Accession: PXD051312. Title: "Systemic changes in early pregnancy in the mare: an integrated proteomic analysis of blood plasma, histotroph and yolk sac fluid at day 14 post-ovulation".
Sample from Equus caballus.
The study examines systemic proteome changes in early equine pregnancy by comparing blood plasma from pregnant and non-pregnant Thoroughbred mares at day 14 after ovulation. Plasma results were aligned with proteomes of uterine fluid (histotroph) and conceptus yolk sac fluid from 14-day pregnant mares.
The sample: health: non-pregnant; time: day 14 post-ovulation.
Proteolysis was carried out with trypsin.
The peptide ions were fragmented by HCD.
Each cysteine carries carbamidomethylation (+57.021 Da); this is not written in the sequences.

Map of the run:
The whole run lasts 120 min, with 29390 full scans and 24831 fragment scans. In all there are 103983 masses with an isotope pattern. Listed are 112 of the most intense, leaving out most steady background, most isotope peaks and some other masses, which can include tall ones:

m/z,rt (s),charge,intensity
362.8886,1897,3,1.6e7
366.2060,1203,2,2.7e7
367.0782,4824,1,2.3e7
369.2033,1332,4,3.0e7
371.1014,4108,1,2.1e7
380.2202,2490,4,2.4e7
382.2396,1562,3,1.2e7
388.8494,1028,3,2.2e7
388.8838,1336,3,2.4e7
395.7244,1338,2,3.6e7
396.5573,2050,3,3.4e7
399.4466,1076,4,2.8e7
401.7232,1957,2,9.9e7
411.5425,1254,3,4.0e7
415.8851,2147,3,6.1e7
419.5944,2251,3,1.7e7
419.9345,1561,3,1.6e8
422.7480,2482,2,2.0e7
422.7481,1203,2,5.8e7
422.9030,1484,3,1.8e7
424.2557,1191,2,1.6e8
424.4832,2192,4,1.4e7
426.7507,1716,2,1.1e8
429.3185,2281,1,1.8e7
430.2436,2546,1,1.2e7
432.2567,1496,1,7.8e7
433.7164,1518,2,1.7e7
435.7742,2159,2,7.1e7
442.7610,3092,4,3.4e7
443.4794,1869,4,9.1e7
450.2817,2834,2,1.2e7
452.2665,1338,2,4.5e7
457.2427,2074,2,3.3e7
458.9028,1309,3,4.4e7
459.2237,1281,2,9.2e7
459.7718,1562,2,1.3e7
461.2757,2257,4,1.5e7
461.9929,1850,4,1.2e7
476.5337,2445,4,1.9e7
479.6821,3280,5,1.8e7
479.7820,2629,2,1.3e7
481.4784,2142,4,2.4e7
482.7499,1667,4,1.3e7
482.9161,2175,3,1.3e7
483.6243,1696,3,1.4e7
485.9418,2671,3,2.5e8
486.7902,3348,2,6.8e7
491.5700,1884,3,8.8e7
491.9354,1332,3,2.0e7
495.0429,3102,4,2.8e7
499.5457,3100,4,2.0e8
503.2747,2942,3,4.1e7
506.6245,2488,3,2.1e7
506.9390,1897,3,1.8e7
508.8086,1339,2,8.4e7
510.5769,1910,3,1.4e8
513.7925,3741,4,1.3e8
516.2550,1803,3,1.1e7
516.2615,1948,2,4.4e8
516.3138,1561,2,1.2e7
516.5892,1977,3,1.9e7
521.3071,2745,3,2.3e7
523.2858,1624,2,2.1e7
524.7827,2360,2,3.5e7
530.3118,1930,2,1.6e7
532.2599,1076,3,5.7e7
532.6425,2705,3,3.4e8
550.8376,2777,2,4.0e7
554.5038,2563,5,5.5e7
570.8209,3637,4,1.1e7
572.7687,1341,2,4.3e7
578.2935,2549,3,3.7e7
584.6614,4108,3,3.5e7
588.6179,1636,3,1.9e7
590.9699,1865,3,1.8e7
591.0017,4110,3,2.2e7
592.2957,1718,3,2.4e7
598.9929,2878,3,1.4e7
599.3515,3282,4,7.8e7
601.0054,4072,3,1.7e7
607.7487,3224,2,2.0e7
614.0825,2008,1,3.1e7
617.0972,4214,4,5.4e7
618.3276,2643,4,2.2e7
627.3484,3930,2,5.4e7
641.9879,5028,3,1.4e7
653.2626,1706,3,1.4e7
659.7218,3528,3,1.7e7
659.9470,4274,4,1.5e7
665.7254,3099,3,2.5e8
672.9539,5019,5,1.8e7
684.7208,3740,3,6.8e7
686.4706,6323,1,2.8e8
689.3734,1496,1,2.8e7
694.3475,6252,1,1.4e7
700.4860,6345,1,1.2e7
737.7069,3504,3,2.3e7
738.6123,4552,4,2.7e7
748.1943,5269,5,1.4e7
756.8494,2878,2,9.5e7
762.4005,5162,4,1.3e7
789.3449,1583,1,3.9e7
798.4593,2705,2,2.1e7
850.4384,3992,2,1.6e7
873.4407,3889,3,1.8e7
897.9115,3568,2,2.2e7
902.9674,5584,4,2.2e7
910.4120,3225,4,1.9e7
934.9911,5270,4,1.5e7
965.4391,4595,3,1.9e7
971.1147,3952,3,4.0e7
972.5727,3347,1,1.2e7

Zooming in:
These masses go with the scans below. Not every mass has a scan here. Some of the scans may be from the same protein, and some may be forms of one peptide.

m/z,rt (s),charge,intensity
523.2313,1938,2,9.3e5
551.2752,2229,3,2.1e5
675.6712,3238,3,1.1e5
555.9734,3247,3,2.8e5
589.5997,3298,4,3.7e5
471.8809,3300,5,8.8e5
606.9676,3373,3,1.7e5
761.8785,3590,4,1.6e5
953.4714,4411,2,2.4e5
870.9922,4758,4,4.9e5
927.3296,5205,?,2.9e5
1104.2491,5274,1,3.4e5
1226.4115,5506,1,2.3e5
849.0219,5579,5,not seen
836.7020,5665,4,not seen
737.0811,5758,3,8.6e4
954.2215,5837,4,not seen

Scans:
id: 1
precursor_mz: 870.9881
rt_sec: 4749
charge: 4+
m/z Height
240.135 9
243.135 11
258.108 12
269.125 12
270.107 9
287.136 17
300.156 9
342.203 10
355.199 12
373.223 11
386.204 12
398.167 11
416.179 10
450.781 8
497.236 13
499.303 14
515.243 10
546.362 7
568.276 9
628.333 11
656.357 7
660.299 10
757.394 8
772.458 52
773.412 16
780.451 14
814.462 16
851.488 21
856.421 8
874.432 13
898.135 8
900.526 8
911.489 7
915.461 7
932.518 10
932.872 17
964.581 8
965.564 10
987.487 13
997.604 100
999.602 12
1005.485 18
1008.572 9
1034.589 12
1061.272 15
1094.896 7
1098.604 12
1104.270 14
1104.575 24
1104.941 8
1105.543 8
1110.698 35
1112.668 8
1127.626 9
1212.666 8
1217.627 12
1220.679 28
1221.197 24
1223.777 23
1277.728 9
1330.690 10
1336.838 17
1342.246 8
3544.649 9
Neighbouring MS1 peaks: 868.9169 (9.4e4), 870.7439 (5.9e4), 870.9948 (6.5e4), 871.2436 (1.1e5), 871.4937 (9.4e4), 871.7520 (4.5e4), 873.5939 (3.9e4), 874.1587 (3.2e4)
Peptide: unknown

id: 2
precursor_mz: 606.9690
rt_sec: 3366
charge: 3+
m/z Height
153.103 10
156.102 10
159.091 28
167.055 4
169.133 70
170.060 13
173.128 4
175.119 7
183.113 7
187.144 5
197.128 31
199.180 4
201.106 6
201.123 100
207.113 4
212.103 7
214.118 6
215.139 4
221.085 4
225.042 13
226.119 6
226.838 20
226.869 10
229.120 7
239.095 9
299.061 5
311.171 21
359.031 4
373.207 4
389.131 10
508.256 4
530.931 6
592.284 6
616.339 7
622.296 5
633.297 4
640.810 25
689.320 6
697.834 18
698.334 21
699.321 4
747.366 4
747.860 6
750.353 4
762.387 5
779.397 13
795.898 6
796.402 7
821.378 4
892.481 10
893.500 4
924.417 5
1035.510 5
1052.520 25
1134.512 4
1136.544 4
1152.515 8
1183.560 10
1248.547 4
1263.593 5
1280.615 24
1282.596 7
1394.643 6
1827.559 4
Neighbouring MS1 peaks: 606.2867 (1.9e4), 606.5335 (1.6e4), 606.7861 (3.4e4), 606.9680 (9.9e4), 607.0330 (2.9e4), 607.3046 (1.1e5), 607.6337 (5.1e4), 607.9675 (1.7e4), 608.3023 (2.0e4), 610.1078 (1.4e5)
Peptide: DIPVNPMCIYRSPEK 99%
What each peak is: 169.133 is internal PV-CO, 197.128 is internal PV, 201.123 is a_2, 212.103 is internal NP, 214.118 is internal VN, 229.120 is b_2, 311.171 is internal PVN, 373.207 is y_3, 389.131 is internal PMC, 530.931 is y_13+++, 592.284 is y_9++, 616.339 is y_5, 640.810 is y_10++, 689.320 is y_11-NH3++, 697.834 is y_11++, 698.334 is y_11++ M+1, 747.366 is y_12++, 750.353 is b_7-NH3, 762.387 is y_6-NH3, 779.397 is y_6, 795.898 is y_13++, 796.402 is y_13++ M+1, 821.378 is internal PMCIYR, 892.481 is y_7, 1035.510 is y_8-NH3, 1052.520 is y_8, 1183.560 is y_9, 1263.593 is y_10-NH3, 1280.615 is y_10, 1394.643 is y_11

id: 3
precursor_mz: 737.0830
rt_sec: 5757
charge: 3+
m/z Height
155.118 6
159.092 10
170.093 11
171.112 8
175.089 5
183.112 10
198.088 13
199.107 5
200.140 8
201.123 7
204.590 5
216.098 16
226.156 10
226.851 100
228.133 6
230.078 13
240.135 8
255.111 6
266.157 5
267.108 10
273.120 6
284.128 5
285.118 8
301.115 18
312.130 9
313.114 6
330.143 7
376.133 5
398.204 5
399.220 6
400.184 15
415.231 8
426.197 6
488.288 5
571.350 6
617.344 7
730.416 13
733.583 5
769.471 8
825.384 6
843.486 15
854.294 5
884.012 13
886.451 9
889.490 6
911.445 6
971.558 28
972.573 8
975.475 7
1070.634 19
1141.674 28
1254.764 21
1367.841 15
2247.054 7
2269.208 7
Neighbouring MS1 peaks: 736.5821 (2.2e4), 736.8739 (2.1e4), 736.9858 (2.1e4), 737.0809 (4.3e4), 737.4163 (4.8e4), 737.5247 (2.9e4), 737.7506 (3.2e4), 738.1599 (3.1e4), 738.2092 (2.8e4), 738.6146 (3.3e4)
Peptide: GGTNINDAVLLAVQLLERANK 99%
What each peak is: 198.088 is b_3-H2O, 216.098 is b_3, 255.111 is internal GTN-H2O, 273.120 is internal GTN, 301.115 is internal NDA, 312.130 is b_4-H2O, 313.114 is b_4-NH3, 330.143 is b_4, 400.184 is internal NDAV, 426.197 is b_5-NH3, 488.288 is y_4, 617.344 is y_5, 730.416 is y_6, 769.471 is y_14++, 825.384 is b_9-NH3, 884.012 is y_16++, 971.558 is y_8, 1070.634 is y_9, 1141.674 is y_10, 1254.764 is y_11, 1367.841 is y_12

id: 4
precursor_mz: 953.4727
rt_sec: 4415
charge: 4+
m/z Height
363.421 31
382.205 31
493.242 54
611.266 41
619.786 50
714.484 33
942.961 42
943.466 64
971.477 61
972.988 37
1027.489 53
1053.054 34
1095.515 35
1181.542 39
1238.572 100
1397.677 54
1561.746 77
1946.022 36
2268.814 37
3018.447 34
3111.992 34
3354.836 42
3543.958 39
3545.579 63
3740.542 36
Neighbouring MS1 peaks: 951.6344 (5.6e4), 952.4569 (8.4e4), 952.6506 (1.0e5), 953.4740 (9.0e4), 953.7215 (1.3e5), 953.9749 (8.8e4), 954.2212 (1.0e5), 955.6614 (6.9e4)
Peptide: SLGPHSCSANGLGLYLIQGPNLYCYSDVEKLNAAK selected as M+1 60%
What each peak is: 611.266 is b_13-NH3++, 619.786 is b_13++, 942.961 is y_16++, 943.466 is y_16++ M+1, 971.477 is y_17++, 1181.542 is b_12, 1238.572 is b_13, 1397.677 is y_12

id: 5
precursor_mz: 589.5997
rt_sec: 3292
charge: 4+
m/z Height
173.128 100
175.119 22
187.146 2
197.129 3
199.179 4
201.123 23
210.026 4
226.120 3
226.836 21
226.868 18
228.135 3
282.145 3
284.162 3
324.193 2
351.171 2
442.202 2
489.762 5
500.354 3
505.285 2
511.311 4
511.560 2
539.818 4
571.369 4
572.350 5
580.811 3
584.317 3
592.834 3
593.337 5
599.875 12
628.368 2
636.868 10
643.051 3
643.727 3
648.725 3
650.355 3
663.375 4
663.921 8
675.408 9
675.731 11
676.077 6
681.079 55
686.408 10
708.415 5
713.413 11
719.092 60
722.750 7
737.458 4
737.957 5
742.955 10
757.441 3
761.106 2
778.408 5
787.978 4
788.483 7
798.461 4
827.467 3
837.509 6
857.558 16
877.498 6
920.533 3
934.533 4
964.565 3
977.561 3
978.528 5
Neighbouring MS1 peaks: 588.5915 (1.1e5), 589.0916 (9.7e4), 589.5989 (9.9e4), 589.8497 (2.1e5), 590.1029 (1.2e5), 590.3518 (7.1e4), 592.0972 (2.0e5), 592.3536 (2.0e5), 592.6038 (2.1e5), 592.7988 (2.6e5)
Peptide: SLNPNRVTFKANRPFLVLIR 99%
What each peak is: 173.128 is a_2, 175.119 is y_1, 201.123 is b_2, 228.135 is internal LN, 500.354 is y_4, 599.875 is y_10++, 648.725 is y_16+++, 663.921 is y_11++, 681.079 is y_17+++, 719.092 is y_18+++, 737.458 is y_12++, 737.957 is y_12++ M+1, 787.978 is y_13++, 788.483 is y_13++ M+1, 837.509 is y_14++, 857.558 is y_7

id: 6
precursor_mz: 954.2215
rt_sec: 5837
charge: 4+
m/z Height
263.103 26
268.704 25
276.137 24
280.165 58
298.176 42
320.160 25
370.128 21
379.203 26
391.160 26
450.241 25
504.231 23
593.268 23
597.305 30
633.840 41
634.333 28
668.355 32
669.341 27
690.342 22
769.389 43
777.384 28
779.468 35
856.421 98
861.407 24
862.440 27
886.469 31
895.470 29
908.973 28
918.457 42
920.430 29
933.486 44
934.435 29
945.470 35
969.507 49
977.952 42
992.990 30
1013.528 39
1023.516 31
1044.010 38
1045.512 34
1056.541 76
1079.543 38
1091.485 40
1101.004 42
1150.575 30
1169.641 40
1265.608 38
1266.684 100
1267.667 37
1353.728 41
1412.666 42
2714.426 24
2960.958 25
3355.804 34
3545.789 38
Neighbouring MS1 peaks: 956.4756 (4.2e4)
Peptide: FATAFYQHLADFKNDSDNIFLSPLSISTAFAMTK selected as M+2 45% / FATAFYQHLADFKNDSDN[Deamidated]IFLSPLSISTAFAMTK selected as M+1 25% / FATAFYQHLADFKN[Deamidated]DSDNIFLSPLSISTAFAMTK selected as M+1 20%
What each peak is, taking the likeliest candidate: 263.103 is internal DF, 280.165 is internal LSP-H2O, 298.176 is internal LSP, 320.160 is b_3, 379.203 is y_3, 450.241 is y_4, 597.305 is y_5, 633.840 is y_12++, 668.355 is y_6, 769.389 is y_7, 856.421 is y_8, 920.430 is b_16-NH3++, 969.507 is y_9, 977.952 is b_17-NH3++, 1013.528 is y_19-NH3++, 1056.541 is y_10, 1079.543 is b_9, 1091.485 is b_19-NH3++, 1150.575 is b_10, 1169.641 is y_11, 1265.608 is b_11, 1266.684 is y_12, 1353.728 is y_13, 1412.666 is b_12

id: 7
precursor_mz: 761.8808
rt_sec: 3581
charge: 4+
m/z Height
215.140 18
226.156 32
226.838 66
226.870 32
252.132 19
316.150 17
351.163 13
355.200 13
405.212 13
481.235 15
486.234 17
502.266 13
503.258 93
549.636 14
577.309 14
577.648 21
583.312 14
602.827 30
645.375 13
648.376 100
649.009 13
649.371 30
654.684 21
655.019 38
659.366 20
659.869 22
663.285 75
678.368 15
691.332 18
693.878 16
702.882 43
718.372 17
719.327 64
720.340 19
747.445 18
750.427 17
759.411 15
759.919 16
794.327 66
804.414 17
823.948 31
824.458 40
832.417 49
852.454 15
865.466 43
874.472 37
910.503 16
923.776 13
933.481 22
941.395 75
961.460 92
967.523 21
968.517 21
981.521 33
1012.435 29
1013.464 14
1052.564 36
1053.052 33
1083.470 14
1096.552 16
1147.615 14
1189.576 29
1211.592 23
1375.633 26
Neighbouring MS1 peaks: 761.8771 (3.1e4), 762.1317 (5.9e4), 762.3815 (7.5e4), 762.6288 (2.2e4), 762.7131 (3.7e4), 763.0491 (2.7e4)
Peptide: RLEKELGSPHGISLETVDAAFMCPGSSR 90%
What each peak is: 252.132 is y_5++, 316.150 is internal TVD, 355.200 is internal LGSP, 486.234 is y_5-NH3, 503.258 is y_5, 549.636 is b_15+++, 583.312 is b_16+++, 602.827 is b_11++, 654.684 is b_18+++, 655.019 is b_18+++ M+1, 659.366 is b_12++, 659.869 is b_12++ M+1, 663.285 is y_6, 678.368 is b_19+++, 693.878 is b_13-H2O++, 702.882 is b_13++, 750.427 is b_14-H2O++, 794.327 is y_7, 823.948 is b_15++, 865.466 is b_16-H2O++, 874.472 is b_16++, 941.395 is y_8, 981.521 is b_18++, 1012.435 is y_9, 1052.564 is b_20++, 1083.470 is y_10, 1147.615 is b_10

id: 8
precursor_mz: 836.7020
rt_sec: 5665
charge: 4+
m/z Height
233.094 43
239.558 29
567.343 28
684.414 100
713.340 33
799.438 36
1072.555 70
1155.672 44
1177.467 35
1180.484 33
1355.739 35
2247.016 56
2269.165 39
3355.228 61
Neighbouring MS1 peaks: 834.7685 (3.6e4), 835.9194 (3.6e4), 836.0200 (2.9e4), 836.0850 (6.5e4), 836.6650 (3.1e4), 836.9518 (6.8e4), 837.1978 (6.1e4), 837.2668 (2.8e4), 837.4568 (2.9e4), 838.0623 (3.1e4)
Peptide: MTMDSAGLLLLTSPDKVTIGLLSWDGPGKGLR selected as M+1 60%
What each peak is: 233.094 is b_2, 684.414 is y_7, 799.438 is y_8, 1072.555 is y_10, 1355.739 is y_13

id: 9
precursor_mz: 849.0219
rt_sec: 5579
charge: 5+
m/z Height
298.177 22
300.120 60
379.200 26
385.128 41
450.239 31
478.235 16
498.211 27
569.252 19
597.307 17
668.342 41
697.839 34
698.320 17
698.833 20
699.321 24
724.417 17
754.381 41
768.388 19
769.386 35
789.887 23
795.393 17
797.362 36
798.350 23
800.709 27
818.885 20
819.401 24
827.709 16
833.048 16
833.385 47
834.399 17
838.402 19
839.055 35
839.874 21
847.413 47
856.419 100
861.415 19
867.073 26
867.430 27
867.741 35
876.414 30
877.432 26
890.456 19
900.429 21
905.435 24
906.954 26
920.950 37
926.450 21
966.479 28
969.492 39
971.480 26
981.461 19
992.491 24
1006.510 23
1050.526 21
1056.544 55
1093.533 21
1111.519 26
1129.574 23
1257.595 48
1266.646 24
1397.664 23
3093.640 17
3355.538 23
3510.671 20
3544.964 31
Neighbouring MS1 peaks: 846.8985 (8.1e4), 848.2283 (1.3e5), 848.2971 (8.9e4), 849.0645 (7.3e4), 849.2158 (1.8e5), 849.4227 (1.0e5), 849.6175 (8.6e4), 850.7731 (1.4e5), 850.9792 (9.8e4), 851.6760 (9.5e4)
Peptide: ANSRFATAFYQHLADFKNDSDNIFLSPLSISTAFAMTK selected as M+1 75% / ANSRFATAFYQHLADFKN[Deamidated]DSDNIFLSPLSISTAFAMTK 10% / ANSRFATAFYQHLADFKNDSDN[Deamidated]IFLSPLSISTAFAMTK 10%
What each peak is, taking the likeliest candidate: 298.177 is internal LSP, 379.200 is y_3, 450.239 is y_4, 597.307 is y_5, 668.342 is y_6, 697.839 is b_12++, 754.381 is b_13++, 769.386 is y_7, 789.887 is b_14++, 800.709 is b_21+++, 819.401 is b_8, 838.402 is y_8-H2O, 847.413 is b_15++, 856.419 is y_8, 876.414 is b_23+++, 920.950 is b_16++, 966.479 is b_9, 969.492 is y_9, 1056.544 is y_10, 1111.519 is b_10-H2O, 1257.595 is b_11

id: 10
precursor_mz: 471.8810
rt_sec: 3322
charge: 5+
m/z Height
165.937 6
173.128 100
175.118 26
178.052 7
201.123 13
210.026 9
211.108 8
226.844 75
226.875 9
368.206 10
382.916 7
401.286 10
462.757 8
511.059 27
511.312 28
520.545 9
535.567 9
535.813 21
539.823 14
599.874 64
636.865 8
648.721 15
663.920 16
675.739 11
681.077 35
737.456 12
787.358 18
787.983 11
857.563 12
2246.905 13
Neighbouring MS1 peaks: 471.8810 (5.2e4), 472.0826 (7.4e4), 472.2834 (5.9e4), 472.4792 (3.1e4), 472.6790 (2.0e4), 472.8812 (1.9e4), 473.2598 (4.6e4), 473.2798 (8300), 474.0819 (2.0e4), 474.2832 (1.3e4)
Same neutral mass as scan 5, at another charge. Recurring here: scan 5's y_1, y_7, y_10++, y_11++, y_12++, y_13++, y_16+++ and y_17+++.
Peptide: SLNPNRVTFKANRPFLVLIR 99%
What each peak is: 173.128 is a_2, 175.118 is y_1, 201.123 is b_2, 368.206 is internal PNR, 401.286 is y_3, 599.874 is y_10++, 648.721 is y_16+++, 663.920 is y_11++, 681.077 is y_17+++, 737.456 is y_12++, 787.983 is y_13++, 857.563 is y_7

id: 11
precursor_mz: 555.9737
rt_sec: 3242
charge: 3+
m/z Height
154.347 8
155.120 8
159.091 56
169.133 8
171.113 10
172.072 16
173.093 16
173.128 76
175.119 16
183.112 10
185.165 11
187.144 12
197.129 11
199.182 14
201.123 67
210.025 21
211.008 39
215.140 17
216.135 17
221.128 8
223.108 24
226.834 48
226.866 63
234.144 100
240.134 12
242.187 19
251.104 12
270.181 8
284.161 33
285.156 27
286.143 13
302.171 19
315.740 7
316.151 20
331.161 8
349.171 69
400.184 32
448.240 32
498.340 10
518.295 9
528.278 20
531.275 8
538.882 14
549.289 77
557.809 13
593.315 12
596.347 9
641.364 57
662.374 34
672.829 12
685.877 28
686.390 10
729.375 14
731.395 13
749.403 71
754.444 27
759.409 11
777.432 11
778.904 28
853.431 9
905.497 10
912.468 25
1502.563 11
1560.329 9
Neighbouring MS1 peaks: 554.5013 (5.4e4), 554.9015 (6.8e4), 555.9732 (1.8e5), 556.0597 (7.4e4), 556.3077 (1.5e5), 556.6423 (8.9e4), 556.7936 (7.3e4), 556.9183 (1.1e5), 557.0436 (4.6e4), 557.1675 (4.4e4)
Peptide: LKNGIDIYSLTVDSK 99%
What each peak is: 216.135 is y_2-H2O, 234.144 is y_2, 242.187 is b_2, 284.161 is internal SLT-H2O, 285.156 is internal NGI, 302.171 is internal SLT, 316.151 is internal TVD, 331.161 is y_3-H2O, 349.171 is y_3, 400.184 is internal NGID, 448.240 is y_4, 531.275 is y_5-H2O, 549.289 is y_5, 641.364 is b_6, 662.374 is y_6, 731.395 is y_7-H2O, 749.403 is y_7, 754.444 is b_7, 912.468 is y_8

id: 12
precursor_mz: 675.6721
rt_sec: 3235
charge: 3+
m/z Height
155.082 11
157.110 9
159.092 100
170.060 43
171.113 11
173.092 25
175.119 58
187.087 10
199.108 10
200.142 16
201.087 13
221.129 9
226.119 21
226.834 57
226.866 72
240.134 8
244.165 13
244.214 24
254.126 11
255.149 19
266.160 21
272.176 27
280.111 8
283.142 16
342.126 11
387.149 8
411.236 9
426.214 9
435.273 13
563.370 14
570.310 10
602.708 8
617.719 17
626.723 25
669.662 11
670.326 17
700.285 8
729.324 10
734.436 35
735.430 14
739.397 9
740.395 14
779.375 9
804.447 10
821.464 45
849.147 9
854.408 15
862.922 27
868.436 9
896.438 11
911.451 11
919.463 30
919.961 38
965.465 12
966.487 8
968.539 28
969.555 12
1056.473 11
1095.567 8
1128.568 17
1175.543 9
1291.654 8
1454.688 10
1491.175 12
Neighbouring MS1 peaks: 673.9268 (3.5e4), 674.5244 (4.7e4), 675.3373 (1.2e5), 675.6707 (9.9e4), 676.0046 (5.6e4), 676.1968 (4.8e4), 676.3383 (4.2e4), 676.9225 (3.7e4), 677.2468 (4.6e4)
Peptide: WLNRYYCFSGNKFLR selected as M+1 99%
What each peak is: 157.110 is y_1-H2O, 159.092 is imm. W, 175.119 is y_1, 272.176 is a_2, 411.236 is y_7++, 435.273 is y_3, 563.370 is y_4, 570.310 is b_4, 669.662 is parent-NH3+++, 734.436 is y_6, 804.447 is y_7-NH3, 821.464 is y_7, 854.408 is y_13-NH3++, 862.922 is y_13++, 896.438 is b_6, 919.463 is y_14++, 919.961 is y_14++ M+1, 968.539 is y_8, 1056.473 is b_7, 1128.568 is y_9, 1454.688 is y_11

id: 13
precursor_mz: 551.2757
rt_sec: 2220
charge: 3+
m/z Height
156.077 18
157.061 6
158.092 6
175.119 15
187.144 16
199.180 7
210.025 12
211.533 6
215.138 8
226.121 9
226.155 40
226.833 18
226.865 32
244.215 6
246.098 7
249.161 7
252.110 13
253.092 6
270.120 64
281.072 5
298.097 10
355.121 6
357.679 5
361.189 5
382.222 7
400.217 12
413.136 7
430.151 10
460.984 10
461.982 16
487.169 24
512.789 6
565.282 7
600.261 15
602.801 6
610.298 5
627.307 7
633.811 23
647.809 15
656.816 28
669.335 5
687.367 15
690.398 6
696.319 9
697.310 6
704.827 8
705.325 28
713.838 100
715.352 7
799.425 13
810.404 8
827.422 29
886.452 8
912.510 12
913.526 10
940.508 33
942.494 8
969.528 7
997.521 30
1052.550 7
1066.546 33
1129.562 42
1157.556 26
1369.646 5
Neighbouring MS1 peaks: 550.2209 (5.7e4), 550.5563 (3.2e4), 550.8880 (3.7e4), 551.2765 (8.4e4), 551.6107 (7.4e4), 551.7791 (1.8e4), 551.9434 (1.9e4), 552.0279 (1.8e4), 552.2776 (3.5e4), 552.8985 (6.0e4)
Peptide: PKPQRMNSLLGCHN 90%
What each peak is: 226.155 is b_2, 252.110 is y_2-H2O, 253.092 is y_2-NH3, 270.120 is y_2, 355.121 is internal GCH, 382.222 is internal PQR, 430.151 is y_3, 487.169 is y_4, 600.261 is y_5, 627.307 is internal PQRMN, 696.319 is y_6-NH3, 704.827 is y_12-H2O++, 705.325 is y_12-NH3++, 713.838 is y_12++

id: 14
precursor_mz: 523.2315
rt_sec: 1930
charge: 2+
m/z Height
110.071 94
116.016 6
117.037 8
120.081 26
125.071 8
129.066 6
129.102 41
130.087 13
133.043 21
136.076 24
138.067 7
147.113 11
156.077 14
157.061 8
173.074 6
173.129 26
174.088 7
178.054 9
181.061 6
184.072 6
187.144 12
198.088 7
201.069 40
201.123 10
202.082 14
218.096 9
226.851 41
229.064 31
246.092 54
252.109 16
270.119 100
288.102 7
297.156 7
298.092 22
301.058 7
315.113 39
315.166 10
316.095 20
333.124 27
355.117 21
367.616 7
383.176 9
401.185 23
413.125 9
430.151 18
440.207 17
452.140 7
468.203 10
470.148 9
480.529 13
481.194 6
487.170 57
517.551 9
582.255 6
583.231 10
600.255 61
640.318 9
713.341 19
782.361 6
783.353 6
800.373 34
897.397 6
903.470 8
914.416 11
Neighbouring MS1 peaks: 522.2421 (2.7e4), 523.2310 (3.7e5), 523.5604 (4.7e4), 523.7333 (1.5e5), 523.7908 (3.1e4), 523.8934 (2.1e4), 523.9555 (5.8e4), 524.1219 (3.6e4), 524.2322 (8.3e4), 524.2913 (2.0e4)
Compared with scan 13, this peptide measures about 606.36 Da lighter. The peaks in common include that scan's y_2, y_3, y_4 and y_5.
Peptide: MNSLLGCHN 99%
What each peak is: 110.071 is imm. H, 133.043 is imm. C(cam), 173.129 is internal SL-CO, 174.088 is internal NS-CO, 184.072 is internal NS-H2O, 201.123 is internal SL, 202.082 is internal NS, 218.096 is a_2, 229.064 is b_2-NH3, 246.092 is b_2, 252.109 is y_2-H2O, 270.119 is y_2, 297.156 is internal NSL-H2O, 315.113 is b_3-H2O, 315.166 is internal NSL, 316.095 is b_3-NH3, 333.124 is b_3, 355.117 is internal GCH, 413.125 is y_3-NH3, 430.151 is y_3, 468.203 is internal LGCH, 470.148 is y_4-NH3, 487.170 is y_4, 583.231 is y_5-NH3, 600.255 is y_5, 713.341 is y_6, 782.361 is y_7-H2O, 783.353 is y_7-NH3, 800.373 is y_7, 897.397 is y_8-NH3, 914.416 is y_8

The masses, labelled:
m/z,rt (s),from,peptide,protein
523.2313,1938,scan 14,MNSLLGCHN,HPX
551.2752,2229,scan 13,PKPQRMNSLLGCHN,HPX
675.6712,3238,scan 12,WLNRYYCFSGNKFLR selected as M+1,HPX
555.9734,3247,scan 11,LKNGIDIYSLTVDSK,ITIH4
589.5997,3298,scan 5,SLNPNRVTFKANRPFLVLIR,SERPINC1
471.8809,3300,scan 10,SLNPNRVTFKANRPFLVLIR,SERPINC1
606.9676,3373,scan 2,DIPVNPMCIYRSPEK,SERPINC1
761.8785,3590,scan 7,RLEKELGSPHGISLETVDAAFMCPGSSR,HPX
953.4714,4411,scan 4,SLGPHSCSANGLGLYLIQGPNLYCYSDVEKLNAAK selected as M+1 (uncertain),"HPX, if the peptide is right"
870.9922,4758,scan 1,not assigned,-
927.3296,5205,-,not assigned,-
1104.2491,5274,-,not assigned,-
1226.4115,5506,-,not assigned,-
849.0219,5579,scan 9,ANSRFATAFYQHLADFKNDSDNIFLSPLSISTAFAMTK selected as M+1 (uncertain),SERPINC1
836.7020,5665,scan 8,MTMDSAGLLLLTSPDKVTIGLLSWDGPGKGLR selected as M+1 (uncertain),"ITIH4, if the peptide is right"
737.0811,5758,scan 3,GGTNINDAVLLAVQLLERANK,ITIH4
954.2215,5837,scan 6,FATAFYQHLADFKNDSDNIFLSPLSISTAFAMTK selected as M+2 (uncertain),SERPINC1

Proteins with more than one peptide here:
- Scans 2, 5, 6, 9 and 10: 4 peptides of Antithrombin-III (SERPINC1, A0A9L0S3J2). These scans cover residues 108-122, 148-185 and 488-507 of its 524 residues.
- Scans 3 and 11: 2 peptides of Inter-alpha-trypsin inhibitor heavy chain 4 (ITIH4, A0A3Q2H3F6). These scans cover residues 105-119 and 424-444 of its 984 residues. Scan 8 may belong here too.
- Scans 7, 12, 13 and 14: 4 peptides of Hemopexin (HPX, F6X1I8). These scans cover residues 196-210, 344-371 and 449-462 of its 462 residues. Scan 4 may belong here too.